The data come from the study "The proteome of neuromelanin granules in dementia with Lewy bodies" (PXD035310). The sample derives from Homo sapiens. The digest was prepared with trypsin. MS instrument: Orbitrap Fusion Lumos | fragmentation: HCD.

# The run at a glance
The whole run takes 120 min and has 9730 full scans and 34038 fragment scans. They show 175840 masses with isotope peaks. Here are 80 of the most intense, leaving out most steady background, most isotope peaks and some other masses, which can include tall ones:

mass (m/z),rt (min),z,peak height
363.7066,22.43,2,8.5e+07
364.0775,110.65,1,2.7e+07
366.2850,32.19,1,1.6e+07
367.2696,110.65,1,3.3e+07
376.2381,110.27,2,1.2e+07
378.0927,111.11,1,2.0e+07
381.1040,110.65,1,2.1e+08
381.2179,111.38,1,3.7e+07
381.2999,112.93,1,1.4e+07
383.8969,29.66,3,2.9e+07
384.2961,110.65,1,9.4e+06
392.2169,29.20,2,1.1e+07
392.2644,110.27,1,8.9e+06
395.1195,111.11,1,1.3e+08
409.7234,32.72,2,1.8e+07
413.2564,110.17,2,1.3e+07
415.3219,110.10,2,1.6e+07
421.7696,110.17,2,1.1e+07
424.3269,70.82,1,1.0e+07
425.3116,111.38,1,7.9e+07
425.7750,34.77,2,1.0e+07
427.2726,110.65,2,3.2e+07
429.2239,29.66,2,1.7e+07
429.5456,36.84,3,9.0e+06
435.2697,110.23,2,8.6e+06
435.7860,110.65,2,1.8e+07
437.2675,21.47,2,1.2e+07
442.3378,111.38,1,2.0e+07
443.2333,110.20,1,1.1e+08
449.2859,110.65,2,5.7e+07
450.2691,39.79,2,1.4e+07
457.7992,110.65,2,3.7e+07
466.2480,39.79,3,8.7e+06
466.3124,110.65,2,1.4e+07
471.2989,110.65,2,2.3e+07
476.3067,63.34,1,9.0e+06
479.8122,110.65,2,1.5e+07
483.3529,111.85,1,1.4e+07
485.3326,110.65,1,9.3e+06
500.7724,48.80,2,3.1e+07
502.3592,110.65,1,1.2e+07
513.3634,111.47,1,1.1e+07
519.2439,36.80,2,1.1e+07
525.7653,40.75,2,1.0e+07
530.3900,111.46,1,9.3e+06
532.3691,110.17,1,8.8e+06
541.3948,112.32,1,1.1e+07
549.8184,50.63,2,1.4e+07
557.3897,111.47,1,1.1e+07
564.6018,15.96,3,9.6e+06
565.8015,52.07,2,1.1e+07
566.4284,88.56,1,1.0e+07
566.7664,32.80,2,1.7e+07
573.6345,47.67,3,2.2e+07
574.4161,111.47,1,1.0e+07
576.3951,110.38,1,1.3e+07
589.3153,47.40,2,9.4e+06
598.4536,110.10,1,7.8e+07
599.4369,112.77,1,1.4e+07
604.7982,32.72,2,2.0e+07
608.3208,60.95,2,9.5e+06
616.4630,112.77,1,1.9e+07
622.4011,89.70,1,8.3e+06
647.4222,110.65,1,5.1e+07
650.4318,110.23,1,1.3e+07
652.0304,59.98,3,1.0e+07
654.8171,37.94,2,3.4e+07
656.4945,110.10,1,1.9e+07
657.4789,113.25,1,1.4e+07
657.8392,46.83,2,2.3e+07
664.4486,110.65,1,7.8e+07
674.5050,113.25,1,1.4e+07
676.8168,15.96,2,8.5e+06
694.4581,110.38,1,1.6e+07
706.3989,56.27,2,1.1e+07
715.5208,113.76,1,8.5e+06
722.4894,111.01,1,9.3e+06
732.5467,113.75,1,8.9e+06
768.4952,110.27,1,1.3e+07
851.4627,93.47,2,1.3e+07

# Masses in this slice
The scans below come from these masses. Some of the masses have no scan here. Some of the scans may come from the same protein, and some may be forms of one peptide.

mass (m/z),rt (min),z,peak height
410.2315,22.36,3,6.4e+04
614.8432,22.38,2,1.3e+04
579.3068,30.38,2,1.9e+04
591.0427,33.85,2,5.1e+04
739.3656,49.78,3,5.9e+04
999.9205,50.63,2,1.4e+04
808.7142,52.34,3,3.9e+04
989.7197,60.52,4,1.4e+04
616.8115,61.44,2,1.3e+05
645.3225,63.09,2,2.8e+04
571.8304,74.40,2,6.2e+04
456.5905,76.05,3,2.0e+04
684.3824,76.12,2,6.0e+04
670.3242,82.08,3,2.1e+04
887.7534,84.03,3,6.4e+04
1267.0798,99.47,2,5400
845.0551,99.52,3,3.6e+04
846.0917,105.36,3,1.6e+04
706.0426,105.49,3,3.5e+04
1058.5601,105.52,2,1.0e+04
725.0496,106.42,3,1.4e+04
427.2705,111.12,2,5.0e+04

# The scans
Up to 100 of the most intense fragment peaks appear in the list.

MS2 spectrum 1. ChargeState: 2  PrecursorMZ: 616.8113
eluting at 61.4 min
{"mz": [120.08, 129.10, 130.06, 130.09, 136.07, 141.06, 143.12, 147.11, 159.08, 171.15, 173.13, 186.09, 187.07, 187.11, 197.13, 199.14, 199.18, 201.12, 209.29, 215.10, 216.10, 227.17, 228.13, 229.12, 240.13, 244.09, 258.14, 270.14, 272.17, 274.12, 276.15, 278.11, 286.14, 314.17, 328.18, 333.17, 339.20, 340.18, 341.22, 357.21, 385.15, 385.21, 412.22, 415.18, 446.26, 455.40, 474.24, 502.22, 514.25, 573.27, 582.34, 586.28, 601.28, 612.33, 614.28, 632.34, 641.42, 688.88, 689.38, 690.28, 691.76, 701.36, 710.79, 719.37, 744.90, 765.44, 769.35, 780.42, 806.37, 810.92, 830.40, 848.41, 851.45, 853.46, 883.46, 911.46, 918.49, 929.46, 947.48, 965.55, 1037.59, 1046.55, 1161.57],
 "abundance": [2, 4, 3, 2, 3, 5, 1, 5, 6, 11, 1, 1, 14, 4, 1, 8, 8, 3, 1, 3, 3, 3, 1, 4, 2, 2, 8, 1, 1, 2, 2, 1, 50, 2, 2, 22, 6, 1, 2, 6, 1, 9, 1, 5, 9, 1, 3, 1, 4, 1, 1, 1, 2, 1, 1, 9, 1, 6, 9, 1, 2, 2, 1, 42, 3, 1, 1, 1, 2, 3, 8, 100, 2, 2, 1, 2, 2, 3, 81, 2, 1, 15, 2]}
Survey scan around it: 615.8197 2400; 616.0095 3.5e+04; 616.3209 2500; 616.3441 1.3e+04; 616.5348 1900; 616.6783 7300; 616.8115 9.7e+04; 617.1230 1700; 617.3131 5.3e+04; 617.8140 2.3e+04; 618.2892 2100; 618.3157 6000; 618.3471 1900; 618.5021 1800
Explained peaks: y1+ = 147.11 | y2+ = 276.15 | y3+ = 333.17 | y4+ = 446.26 | y5+ = 632.34 | y6+ = 719.37 | y7+ = 848.41 | y8+ = 947.48 | y8++ = 474.24 | y9+ = 1046.55 | y10+ = 1161.57 | b2+ = 187.07 | b3+ = 286.14 | b4+ = 385.21 | b5+ = 514.25 | b6+ = 601.28 | y1-H2O+ = 129.10 | y1-NH3+ = 130.09 | y6-H2O+ = 701.36 | y7-H2O+ = 830.40 | y8-H2O+ = 929.46 | b7-H2O+ = 769.35 | a2+ = 159.08 | a3+ = 258.14 | a4+ = 357.21 | internal-VV-CO = 171.15 | internal-DV-CO = 187.11 | internal-VV = 199.14 | internal-VE-CO = 201.12 | internal-DV = 215.10 | internal-VE = 229.12 | internal-SW = 274.12 | internal-DVV = 314.17 | internal-VVE = 328.18
Matches:
1. ADVVESWIGEK (99%)

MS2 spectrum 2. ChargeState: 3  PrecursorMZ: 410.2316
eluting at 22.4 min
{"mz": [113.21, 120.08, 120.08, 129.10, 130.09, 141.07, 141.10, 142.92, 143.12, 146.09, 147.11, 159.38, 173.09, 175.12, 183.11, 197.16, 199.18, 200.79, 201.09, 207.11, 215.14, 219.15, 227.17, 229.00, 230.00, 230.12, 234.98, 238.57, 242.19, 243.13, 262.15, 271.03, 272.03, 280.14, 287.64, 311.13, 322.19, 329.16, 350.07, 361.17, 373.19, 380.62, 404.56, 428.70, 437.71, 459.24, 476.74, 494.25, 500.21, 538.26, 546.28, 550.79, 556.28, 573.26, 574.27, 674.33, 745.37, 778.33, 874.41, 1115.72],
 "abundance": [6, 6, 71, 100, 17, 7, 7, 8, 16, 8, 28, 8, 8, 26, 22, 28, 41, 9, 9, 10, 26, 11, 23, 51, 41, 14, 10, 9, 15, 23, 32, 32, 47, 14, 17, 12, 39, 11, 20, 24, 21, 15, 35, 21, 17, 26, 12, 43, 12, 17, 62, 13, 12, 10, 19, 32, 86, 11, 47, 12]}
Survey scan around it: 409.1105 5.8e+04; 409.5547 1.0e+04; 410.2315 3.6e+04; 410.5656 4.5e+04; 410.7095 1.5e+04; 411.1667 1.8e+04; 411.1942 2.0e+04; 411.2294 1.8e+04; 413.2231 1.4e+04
Explained peaks: y1+ = 175.12 | y2+ = 322.19 | y3+ = 459.24 | y3++ = 230.12 | y4+ = 546.28 | y5+ = 674.33 | y6+ = 745.37 | y6++ = 373.19 | y7+ = 874.41 | y7++ = 437.71 | y8++ = 494.25 | y9++ = 550.79 | b2+ = 242.19 | y7-H2O++ = 428.70 | precursor-NH3+++ = 404.56 | internal-EA-CO = 173.09 | internal-LL-CO = 199.18 | internal-EA = 201.09 | internal-LE-CO = 215.14 | internal-LL = 227.17 | internal-LE = 243.13 | imm F = 120.08
Matches:
1. KLLEAQSHFR (99%)

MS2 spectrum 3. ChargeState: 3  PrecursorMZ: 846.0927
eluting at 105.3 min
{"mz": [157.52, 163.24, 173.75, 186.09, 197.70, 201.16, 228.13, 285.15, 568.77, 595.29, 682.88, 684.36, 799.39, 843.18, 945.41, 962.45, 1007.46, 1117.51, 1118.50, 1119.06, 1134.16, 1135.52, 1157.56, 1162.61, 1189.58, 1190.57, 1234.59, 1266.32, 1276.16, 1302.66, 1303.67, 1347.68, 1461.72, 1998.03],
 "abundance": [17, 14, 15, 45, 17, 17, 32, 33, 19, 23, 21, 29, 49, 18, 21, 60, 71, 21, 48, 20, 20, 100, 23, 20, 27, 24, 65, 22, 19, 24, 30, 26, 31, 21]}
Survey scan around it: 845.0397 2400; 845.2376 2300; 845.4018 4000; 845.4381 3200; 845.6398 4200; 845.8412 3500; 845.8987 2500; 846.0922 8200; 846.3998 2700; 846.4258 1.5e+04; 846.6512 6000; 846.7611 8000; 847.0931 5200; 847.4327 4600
Explained peaks: y8+ = 1007.46 | y9+ = 1135.52 | y10+ = 1234.59 | y11+ = 1347.68 | y12+ = 1461.72 | b2+ = 186.09 | b3+ = 285.15 | b7+ = 684.36 | b8+ = 799.39 | b9+ = 962.45 | b11+ = 1189.58 | b12+ = 1302.66 | y9-H2O+ = 1117.51 | y9-NH3+ = 1118.50 | internal-LN = 228.13 | b12+ M+1 = 1303.67
Matches:
1. (cam)-AGVLSQADYLNLVQC(cam)ETLEDLK (35%)

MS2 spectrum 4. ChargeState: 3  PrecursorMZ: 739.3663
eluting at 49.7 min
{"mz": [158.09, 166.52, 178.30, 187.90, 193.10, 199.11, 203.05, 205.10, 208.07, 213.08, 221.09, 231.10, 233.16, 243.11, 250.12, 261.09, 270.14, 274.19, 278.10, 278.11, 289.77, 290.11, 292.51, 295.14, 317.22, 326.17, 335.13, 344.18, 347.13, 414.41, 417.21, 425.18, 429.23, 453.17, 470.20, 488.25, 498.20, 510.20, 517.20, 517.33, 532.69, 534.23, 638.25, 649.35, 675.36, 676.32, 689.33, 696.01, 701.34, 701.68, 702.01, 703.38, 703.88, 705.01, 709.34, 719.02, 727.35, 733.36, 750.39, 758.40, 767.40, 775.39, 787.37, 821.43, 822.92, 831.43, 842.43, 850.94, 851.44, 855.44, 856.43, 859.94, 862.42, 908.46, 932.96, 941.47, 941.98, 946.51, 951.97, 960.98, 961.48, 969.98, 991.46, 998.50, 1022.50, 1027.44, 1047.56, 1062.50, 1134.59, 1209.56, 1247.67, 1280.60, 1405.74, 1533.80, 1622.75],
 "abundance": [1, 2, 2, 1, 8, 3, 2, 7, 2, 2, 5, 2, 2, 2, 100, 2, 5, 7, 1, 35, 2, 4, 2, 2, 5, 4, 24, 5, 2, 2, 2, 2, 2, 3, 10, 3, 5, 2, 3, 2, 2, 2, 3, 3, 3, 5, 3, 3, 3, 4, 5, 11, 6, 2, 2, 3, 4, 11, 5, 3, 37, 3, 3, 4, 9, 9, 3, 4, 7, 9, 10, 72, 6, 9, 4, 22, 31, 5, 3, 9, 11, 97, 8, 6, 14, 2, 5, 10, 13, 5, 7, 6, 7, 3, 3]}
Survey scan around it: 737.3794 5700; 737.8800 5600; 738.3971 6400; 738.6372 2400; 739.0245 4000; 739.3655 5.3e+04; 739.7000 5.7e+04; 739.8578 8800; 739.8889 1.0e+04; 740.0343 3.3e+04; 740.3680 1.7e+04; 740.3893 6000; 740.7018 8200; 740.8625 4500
Explained peaks: y3+ = 317.22 | y5+ = 517.33 | y9+ = 946.51 | y10+ = 1047.56 | y11+ = 1134.59 | y12+ = 1247.67 | y14+ = 1405.74 | y16+ = 1533.80 | y16++ = 767.40 | y17++ = 831.43 | y18++ = 859.94 | y19++ = 941.47 | y20++ = 969.98 | b2+ = 278.11 | b3+ = 335.13 | b4+ = 498.20 | y16-H2O++ = 758.40 | y17-NH3++ = 822.92 | y18-H2O++ = 850.94 | y18-NH3++ = 851.44 | y19-NH3++ = 932.96 | y20-H2O++ = 960.98 | y20-NH3++ = 961.48 | a2+ = 250.12 | a4+ = 470.20 | precursor-H2O+++ = 733.36 | internal-YG-CO = 193.10 | internal-YG = 221.09 | internal-GQG = 243.11 | y19++ M+1 = 941.98
Matches:
1. (cam)-GYGYGQGAGTLSTDKGESLGIK (65%)

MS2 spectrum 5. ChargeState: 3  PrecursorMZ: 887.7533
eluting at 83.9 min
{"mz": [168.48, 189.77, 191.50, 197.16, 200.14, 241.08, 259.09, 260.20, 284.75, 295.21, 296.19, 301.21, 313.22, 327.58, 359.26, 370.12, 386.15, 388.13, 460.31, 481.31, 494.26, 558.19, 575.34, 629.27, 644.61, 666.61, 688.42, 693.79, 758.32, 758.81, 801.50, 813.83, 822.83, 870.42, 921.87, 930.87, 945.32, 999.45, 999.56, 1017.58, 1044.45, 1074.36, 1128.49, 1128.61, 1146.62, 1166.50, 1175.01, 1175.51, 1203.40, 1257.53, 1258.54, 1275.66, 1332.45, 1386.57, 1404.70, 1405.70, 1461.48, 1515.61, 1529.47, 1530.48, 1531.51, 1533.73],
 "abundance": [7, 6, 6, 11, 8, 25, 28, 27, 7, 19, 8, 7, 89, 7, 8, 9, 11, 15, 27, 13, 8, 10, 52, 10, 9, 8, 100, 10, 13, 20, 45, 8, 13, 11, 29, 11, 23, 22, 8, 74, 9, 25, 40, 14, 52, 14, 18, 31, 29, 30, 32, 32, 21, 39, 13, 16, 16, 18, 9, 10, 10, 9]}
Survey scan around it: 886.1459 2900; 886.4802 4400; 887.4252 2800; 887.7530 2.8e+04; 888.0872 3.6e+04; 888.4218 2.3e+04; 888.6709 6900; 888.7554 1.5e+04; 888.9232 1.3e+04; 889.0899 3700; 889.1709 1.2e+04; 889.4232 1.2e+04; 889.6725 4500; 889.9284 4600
Explained peaks: y2+ = 260.20 | y3+ = 359.26 | y4+ = 460.31 | y5+ = 575.34 | y6+ = 688.42 | y7+ = 801.50 | y9+ = 1017.58 | y10+ = 1146.62 | y11+ = 1275.66 | y12+ = 1404.70 | y21++ = 1175.01 | b2+ = 200.14 | b3+ = 313.22 | b5+ = 481.31 | b9+ = 870.42 | b10+ = 999.45 | b11+ = 1128.49 | b12+ = 1257.53 | b12++ = 629.27 | b13+ = 1386.57 | b13++ = 693.79 | b14+ = 1515.61 | b14++ = 758.32 | b15++ = 822.83 | b17++ = 930.87 | y9-H2O+ = 999.56 | y10-H2O+ = 1128.61 | y21-NH3++ = 1166.50 | b3-H2O+ = 295.21 | b3-NH3+ = 296.19 | b15-H2O++ = 813.83 | b17-H2O++ = 921.87 | internal-EE-H2O = 241.08 | internal-EE = 259.09 | internal-EEE-H2O = 370.12 | internal-PAGC(cam) = 386.15 | internal-EEE = 388.13 | internal-PAGC(cam)GD = 558.19 | b14++ M+1 = 758.81 | y21++ M+1 = 1175.51 | b12+ M+1 = 1258.54 | y12+ M+1 = 1405.70
Matches:
1. KAIPAGC(cam)GDEEEEEEESILDTVLK (99%)

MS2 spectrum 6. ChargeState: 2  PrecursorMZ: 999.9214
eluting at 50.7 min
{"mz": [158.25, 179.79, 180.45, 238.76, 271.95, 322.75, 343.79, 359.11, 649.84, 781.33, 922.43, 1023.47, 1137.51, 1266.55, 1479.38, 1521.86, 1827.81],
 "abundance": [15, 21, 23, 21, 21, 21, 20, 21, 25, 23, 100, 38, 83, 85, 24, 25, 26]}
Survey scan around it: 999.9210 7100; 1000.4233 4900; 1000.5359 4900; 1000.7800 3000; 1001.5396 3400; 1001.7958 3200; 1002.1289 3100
Explained peaks: y8+ = 922.43 | y9+ = 1023.47 | y10+ = 1137.51 | y11+ = 1266.55
Matches:
1. TADDGC(cam)LENTPDTAEFSR (60%)

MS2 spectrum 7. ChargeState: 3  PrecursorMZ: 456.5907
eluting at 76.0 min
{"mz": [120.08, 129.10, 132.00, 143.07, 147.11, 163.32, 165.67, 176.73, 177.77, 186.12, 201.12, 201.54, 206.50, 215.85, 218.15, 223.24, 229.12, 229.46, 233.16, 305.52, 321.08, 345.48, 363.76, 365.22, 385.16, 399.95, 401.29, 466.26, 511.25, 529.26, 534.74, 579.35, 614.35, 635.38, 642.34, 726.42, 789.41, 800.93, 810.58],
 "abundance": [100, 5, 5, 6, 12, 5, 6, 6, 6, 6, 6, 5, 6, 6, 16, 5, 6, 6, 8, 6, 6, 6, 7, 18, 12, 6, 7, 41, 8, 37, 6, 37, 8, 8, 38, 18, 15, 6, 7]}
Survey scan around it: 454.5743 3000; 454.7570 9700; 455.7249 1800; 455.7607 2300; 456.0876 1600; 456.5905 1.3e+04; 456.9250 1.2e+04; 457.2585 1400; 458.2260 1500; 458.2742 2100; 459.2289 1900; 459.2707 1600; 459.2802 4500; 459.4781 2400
Explained peaks: y1+ = 147.11 | y2+ = 218.15 | y3+ = 365.22 | y4+ = 466.26 | y5+ = 579.35 | y6+ = 726.42 | b1+ = 186.12 | b4+ = 529.26 | b5+ = 642.34 | b6+ = 789.41 | y1-H2O+ = 129.10 | y2-NH3+ = 201.12 | b4-H2O+ = 511.25 | a5+ = 614.35 | internal-VE = 229.12 | imm F = 120.08
Matches:
1. (cam)-KVEDLFLTFAK (85%)

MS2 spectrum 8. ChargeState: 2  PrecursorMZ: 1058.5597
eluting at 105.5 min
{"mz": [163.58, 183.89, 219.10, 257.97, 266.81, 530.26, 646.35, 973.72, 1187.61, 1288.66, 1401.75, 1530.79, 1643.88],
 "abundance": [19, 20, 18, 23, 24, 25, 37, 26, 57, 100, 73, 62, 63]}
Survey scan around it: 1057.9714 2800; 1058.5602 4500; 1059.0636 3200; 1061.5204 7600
Explained peaks: y6+ = 646.35 | y11+ = 1187.61 | y12+ = 1288.66 | y13+ = 1401.75 | y14+ = 1530.79 | y15+ = 1643.88
Matches:
1. GAASSVLELTEAELVTAEAVR (90%)

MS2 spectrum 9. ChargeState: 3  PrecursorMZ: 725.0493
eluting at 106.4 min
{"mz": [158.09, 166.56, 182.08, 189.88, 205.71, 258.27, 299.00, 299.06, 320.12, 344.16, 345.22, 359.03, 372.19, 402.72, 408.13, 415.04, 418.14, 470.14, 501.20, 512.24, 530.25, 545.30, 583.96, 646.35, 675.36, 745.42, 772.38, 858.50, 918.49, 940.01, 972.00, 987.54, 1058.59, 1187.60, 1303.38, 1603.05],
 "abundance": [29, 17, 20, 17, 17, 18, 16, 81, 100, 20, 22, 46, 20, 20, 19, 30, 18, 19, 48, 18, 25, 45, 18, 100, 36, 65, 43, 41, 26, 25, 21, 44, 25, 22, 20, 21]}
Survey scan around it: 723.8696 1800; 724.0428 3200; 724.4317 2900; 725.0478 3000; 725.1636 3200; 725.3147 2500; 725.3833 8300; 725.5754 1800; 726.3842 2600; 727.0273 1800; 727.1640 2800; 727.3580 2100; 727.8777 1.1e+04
Explained peaks: y3+ = 345.22 | y5+ = 545.30 | y6+ = 646.35 | y7+ = 745.42 | y8+ = 858.50 | y9+ = 987.54 | y10+ = 1058.59 | y11+ = 1187.60 | b4+ = 344.16 | b6+ = 530.25 | b8+ = 772.38 | b6-H2O+ = 512.24 | a2+ = 158.09
Matches:
1. (cam)-GAASSVLELTEAELVTAEAVR (55%)

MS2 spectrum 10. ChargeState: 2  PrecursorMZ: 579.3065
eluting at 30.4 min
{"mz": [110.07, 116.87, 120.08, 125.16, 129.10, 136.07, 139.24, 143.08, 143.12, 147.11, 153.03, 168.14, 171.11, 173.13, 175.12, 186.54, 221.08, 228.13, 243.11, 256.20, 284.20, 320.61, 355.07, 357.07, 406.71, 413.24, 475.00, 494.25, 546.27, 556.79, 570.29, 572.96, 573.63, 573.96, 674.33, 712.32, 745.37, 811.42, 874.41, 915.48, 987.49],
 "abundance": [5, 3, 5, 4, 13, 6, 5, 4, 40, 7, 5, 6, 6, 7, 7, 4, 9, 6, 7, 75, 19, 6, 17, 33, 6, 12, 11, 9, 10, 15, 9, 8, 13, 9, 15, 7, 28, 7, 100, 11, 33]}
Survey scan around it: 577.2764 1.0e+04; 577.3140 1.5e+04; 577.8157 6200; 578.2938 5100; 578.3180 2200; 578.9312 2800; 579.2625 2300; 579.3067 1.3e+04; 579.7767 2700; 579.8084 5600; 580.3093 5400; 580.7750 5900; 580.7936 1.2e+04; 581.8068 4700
Against scan 2, this peptide measures about 71.07 Da lighter. Recurring here: scan 2's y1+, y4+, y5+, y6+, y7+ and y8++. Moved by the same mass: scan 2's b2+ to 171.11 (b1+ here).
Explained peaks: y1+ = 175.12 | y4+ = 546.27 | y5+ = 674.33 | y6+ = 745.37 | y7+ = 874.41 | y8+ = 987.49 | y8++ = 494.25 | b1+ = 171.11 | b2+ = 284.20 | b3+ = 413.24 | a1+ = 143.12 | a2+ = 256.20 | imm H = 110.07 | imm F = 120.08
Matches:
1. (cam)-LLEAQSHFR (80%)

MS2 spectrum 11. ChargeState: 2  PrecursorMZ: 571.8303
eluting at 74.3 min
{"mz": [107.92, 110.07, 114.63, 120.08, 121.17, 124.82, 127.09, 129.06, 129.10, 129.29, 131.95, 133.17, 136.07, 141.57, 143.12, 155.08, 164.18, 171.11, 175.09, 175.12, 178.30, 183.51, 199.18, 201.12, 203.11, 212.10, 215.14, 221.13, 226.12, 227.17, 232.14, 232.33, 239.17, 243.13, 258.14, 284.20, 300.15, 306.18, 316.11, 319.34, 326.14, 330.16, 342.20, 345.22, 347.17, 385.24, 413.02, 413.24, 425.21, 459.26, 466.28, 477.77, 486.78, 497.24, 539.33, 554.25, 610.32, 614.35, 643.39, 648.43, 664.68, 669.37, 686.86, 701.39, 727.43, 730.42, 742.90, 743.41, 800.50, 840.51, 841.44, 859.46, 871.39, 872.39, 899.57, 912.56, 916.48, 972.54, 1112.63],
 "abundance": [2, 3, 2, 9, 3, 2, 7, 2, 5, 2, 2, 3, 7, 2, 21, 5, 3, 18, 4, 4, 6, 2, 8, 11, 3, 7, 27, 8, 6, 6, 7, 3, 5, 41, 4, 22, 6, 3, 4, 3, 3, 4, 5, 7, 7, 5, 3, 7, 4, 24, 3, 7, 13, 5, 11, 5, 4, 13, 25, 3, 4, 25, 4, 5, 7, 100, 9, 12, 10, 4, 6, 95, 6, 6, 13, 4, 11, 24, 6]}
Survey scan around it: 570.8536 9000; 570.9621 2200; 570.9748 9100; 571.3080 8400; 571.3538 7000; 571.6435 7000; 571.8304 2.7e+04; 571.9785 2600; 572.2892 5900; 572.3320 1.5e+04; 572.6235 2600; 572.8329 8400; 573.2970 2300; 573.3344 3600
Explained peaks: y1+ = 175.12 | y2+ = 232.14 | y3+ = 345.22 | y4+ = 459.26 | y6+ = 643.39 | y7+ = 730.42 | y8+ = 859.46 | y9+ = 972.54 | y9++ = 486.78 | b2+ = 171.11 | b3+ = 284.20 | b4+ = 413.24 | y8-H2O+ = 841.44 | y9-H2O++ = 477.77 | a2+ = 143.12 | a4+ = 385.24 | internal-LI-CO = 199.18 | internal-IE-CO = 215.14 | internal-LI = 227.17 | internal-IE = 243.13 | internal-IES = 330.16
Matches:
1. GLIESALNLGR (99%)

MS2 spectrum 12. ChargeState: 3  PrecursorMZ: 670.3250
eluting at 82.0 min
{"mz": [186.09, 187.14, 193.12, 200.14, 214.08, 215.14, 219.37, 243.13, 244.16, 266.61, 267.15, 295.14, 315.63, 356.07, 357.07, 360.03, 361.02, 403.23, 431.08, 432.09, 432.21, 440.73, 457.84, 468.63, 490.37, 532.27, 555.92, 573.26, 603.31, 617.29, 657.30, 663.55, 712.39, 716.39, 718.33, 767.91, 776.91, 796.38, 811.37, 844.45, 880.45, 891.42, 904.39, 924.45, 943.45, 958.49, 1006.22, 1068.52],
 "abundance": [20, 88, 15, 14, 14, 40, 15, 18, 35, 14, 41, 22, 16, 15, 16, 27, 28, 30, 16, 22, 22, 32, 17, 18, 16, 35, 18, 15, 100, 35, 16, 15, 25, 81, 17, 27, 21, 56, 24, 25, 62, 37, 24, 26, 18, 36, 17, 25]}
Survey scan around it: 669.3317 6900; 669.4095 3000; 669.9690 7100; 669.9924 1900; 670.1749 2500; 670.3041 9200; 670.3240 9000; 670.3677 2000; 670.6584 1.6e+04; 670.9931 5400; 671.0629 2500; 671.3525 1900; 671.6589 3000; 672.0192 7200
Explained peaks: y3+ = 403.23 | y4+ = 532.27 | y5+ = 603.31 | y6+ = 716.39 | y7+ = 844.45 | y8+ = 958.49 | b4+ = 432.21 | b7+ = 718.33 | b2-H2O+ = 214.08
Matches:
1. (cam)-SSLSSAQADFNQLAELDR (65%)

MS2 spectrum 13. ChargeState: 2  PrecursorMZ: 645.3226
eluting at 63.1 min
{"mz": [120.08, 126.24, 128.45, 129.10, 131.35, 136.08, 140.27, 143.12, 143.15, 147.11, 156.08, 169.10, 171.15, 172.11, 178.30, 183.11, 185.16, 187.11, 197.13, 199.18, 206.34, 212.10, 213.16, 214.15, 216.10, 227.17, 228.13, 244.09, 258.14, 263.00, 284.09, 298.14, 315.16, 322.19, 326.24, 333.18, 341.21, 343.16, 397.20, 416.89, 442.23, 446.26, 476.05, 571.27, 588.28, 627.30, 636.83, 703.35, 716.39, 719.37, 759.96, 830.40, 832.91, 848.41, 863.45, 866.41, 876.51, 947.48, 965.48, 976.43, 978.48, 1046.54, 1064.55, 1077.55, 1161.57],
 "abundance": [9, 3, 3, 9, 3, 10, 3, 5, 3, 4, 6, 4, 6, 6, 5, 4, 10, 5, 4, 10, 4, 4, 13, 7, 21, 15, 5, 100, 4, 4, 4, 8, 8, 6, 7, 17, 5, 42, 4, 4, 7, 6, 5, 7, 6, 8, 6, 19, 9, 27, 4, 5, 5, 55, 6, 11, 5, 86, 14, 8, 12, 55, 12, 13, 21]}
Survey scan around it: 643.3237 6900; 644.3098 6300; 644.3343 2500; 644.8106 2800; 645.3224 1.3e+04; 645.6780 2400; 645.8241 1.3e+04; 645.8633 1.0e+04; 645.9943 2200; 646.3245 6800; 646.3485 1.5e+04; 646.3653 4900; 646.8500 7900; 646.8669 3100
Compared with scan 1, the neutral mass is about 57.02 Da heavier. Recurring here: scan 1's y1+, y3+, y4+, y6+, y7+, y8+, y9+ and y10+. Moved by the same mass: that scan's b2+ to 244.09, b3+ to 343.16, b4+ to 442.23, b5+ to 571.27.
Explained peaks: y1+ = 147.11 | y3+ = 333.18 | y4+ = 446.26 | y6+ = 719.37 | y7+ = 848.41 | y8+ = 947.48 | y9+ = 1046.54 | y10+ = 1161.57 | b2+ = 244.09 | b3+ = 343.16 | b4+ = 442.23 | b5+ = 571.27 | y1-H2O+ = 129.10 | y2-H2O+ = 258.14 | y7-H2O+ = 830.40 | a2+ = 216.10 | a3+ = 315.16
Matches:
1. (cam)-ADVVESWIGEK (85%)

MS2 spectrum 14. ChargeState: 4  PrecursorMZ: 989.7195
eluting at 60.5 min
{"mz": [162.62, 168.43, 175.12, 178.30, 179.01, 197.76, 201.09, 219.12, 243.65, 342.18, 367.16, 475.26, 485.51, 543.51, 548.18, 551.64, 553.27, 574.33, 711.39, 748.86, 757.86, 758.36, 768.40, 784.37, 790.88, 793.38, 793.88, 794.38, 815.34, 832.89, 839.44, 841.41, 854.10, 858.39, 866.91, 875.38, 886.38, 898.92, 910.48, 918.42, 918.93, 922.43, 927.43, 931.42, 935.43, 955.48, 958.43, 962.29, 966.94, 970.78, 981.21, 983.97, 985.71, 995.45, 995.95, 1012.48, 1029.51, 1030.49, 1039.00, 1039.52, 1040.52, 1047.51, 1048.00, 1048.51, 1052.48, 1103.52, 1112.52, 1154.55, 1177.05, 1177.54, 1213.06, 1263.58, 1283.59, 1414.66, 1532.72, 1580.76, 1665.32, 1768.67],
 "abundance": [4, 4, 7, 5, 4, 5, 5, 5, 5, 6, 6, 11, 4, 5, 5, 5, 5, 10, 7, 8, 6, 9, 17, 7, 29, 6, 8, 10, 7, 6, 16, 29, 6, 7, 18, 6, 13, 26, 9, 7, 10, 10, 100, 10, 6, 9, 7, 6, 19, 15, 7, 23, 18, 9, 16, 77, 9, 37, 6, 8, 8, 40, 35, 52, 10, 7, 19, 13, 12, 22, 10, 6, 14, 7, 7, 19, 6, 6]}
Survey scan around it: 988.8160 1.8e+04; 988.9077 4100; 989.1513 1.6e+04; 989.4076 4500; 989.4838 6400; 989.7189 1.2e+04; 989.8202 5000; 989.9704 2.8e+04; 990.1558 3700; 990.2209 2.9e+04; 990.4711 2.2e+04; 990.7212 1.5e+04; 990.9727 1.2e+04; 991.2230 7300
Explained peaks: y1+ = 175.12 | y4+ = 475.26 | y5+ = 574.33 | y6+ = 711.39 | y7+ = 768.40 | y8+ = 839.44 | y9+ = 910.48 | y10+ = 1039.52 | y11+ = 1154.55 | y12+ = 1283.59 | y15+ = 1580.76 | y15++ = 790.88 | y16++ = 841.41 | y17++ = 898.92 | y18++ = 927.43 | y19++ = 983.97 | y20++ = 1012.48 | y21++ = 1048.00 | y22++ = 1112.52 | y23++ = 1177.05 | b4+ = 342.18 | b10+ = 1047.51 | b15+ = 1532.72 | b17++ = 866.91 | b18++ = 931.42 | b19++ = 966.94 | b20++ = 995.45 | y16-NH3++ = 832.89 | y18-H2O++ = 918.42 | y21-H2O++ = 1039.00 | y22-H2O++ = 1103.52 | b10-H2O+ = 1029.51 | b10-NH3+ = 1030.49 | b14-NH3+ = 1414.66 | b15-H2O++ = 757.86 | b16-H2O++ = 793.38 | b17-NH3++ = 858.39 | b18-H2O++ = 922.43 | b19-NH3++ = 958.43 | internal-AE = 201.09 | b15-H2O++ M+1 = 758.36 | b16-H2O++ M+1 = 793.88 | b16-H2O++ M+2 = 794.38 | y18-H2O++ M+1 = 918.93 | b20++ M+1 = 995.95 | y10+ M+1 = 1040.52 | y21++ M+1 = 1048.51 | y23++ M+1 = 1177.54
Matches:
1. QAAAQPHTEIPEGTTAEEAGIGDTPSLEDEAAGHVTQAR (99%)

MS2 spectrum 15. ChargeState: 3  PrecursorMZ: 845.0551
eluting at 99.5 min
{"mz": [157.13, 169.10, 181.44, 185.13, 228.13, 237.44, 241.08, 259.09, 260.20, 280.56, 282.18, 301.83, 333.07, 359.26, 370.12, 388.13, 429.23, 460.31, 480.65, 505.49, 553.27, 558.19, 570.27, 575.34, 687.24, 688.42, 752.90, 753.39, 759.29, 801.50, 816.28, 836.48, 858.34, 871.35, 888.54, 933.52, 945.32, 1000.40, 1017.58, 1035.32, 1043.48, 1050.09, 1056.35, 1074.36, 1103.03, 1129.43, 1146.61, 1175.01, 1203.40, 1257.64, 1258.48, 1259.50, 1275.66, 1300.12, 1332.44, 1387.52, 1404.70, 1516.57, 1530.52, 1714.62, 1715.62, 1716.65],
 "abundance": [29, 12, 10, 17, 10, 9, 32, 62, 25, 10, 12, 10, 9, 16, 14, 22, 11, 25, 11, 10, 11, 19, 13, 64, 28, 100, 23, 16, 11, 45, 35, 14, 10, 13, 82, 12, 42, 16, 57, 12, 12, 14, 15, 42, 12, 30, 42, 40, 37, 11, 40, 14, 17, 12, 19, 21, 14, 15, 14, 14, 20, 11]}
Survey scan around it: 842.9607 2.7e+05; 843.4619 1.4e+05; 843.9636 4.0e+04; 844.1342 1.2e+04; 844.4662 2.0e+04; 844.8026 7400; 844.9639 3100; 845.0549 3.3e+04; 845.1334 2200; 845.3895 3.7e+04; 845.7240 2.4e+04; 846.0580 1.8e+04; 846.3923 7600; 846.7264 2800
Against scan 5, this peptide measures about 128.09 Da lighter. Shared peaks include that scan's y5+, y6+, y7+, y9+, y10+, y11+, y12+ and y21++. Moved by the same mass: scan 5's b3+ to 185.13 (b2+ here), b10+ to 871.35 (b9+ here), b11+ to 1000.40 (b10+ here), b12+ to 1129.43 (b11+ here), b13+ to 1258.48 (b12+ here).
Explained peaks: y2+ = 260.20 | y3+ = 359.26 | y4+ = 460.31 | y5+ = 575.34 | y6+ = 688.42 | y7+ = 801.50 | y8+ = 888.54 | y9+ = 1017.58 | y10+ = 1146.61 | y11+ = 1275.66 | y12+ = 1404.70 | y21++ = 1175.01 | b2+ = 185.13 | b3+ = 282.18 | b6+ = 570.27 | b9+ = 871.35 | b10+ = 1000.40 | b11+ = 1129.43 | b12+ = 1258.48 | b13+ = 1387.52 | b14+ = 1516.57 | y11-H2O+ = 1257.64 | b16-H2O+ = 1714.62 | a2+ = 157.13 | internal-PA = 169.10 | internal-EE-H2O = 241.08 | internal-EE = 259.09 | internal-EEE-H2O = 370.12 | internal-EEE = 388.13 | internal-SILD = 429.23 | internal-PAGC(cam)GD = 558.19 | b16-H2O+ M+1 = 1715.62
Matches:
1. AIPAGC(cam)GDEEEEEEESILDTVLK (99%)

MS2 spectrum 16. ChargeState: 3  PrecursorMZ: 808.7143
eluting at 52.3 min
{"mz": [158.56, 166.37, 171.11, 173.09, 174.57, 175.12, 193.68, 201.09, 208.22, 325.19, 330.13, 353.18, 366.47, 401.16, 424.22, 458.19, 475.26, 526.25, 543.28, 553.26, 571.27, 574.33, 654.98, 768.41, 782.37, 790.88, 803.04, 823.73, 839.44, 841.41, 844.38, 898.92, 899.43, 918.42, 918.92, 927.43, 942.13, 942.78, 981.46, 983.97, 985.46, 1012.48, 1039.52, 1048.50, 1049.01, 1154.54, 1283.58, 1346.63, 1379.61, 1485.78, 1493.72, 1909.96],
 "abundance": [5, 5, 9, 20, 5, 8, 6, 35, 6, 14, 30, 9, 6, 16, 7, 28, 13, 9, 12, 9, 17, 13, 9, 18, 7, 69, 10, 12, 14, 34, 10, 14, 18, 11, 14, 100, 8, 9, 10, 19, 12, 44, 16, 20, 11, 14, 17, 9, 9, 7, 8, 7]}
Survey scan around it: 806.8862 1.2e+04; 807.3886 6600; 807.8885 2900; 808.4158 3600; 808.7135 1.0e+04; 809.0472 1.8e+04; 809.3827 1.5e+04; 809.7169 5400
Relative to scan 14, this peptide measures about 1531.73 Da lighter. Shared peaks include that scan's y11+, y12+, y15++, y16++, y17++, y18++, y19++ and y20++.
Explained peaks: y1+ = 175.12 | y4+ = 475.26 | y5+ = 574.33 | y7+ = 768.41 | y8+ = 839.44 | y10+ = 1039.52 | y11+ = 1154.54 | y12+ = 1283.58 | y15++ = 790.88 | y16++ = 841.41 | y17++ = 898.92 | y18++ = 927.43 | y19++ = 983.97 | y20++ = 1012.48 | b2+ = 201.09 | b3+ = 330.13 | b4+ = 401.16 | b5+ = 458.19 | b6+ = 571.27 | y15-NH3++ = 782.37 | y18-H2O++ = 918.42 | y18-NH3++ = 918.92 | b6-H2O+ = 553.26 | a2+ = 173.09 | a6+ = 543.28 | precursor-NH3+++ = 803.04 | internal-GI = 171.11 | y17++ M+1 = 899.43
Matches:
1. AEEAGIGDTPSLEDEAAGHVTQAR (99%)

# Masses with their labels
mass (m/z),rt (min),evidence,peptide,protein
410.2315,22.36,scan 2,KLLEAQSHFR,SPTAN1
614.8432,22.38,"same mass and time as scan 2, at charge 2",KLLEAQSHFR,SPTAN1
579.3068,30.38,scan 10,(cam)-LLEAQSHFR (uncertain),"SPTAN1, if the peptide is right"
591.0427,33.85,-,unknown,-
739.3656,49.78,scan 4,(cam)-GYGYGQGAGTLSTDKGESLGIK (uncertain),"CSRP1, if the peptide is right"
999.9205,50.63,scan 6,TADDGC(cam)LENTPDTAEFSR (uncertain),"SCG5, if the peptide is right"
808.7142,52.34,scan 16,AEEAGIGDTPSLEDEAAGHVTQAR,a variant or close relative of MAPT
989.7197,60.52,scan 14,QAAAQPHTEIPEGTTAEEAGIGDTPSLEDEAAGHVTQAR,a variant or close relative of MAPT
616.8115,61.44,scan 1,ADVVESWIGEK,SPTAN1
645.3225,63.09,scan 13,(cam)-ADVVESWIGEK,SPTAN1
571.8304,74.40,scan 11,GLIESALNLGR,RUFY3
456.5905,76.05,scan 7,(cam)-KVEDLFLTFAK,SPTAN1
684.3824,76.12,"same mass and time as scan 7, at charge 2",(cam)-KVEDLFLTFAK,SPTAN1
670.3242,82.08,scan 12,(cam)-SSLSSAQADFNQLAELDR (uncertain),"SPTAN1, if the peptide is right"
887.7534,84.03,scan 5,KAIPAGC(cam)GDEEEEEEESILDTVLK,CPLX2
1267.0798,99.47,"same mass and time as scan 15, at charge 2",AIPAGC(cam)GDEEEEEEESILDTVLK,CPLX2
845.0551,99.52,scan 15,AIPAGC(cam)GDEEEEEEESILDTVLK,CPLX2
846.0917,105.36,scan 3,(cam)-AGVLSQADYLNLVQC(cam)ETLEDLK (only a guess),"ATP6V0D1, if the peptide is right"
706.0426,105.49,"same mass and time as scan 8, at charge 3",GAASSVLELTEAELVTAEAVR,ALDH1L1
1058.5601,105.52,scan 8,GAASSVLELTEAELVTAEAVR,ALDH1L1
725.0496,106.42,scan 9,(cam)-GAASSVLELTEAELVTAEAVR (uncertain),"ALDH1L1, if the peptide is right"
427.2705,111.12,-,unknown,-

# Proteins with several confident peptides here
- Scans 1, 2, 7 and 13: 3 peptides of Spectrin alpha chain, non-erythrocytic 1 (SPTAN1, Q13813). These scans cover residues 1985-1995 and 2078-2098 of its 2472 residues. Scans 10 and 12 may belong here too.
- Scans 5 and 15: 2 peptides of Complexin-2 (CPLX2, Q6PUV4). These scans cover residues 99-122 of its 134 residues.
- Scans 14 and 16: 2 peptides of Microtubule-associated protein tau (MAPT, P10636) or of its close relatives.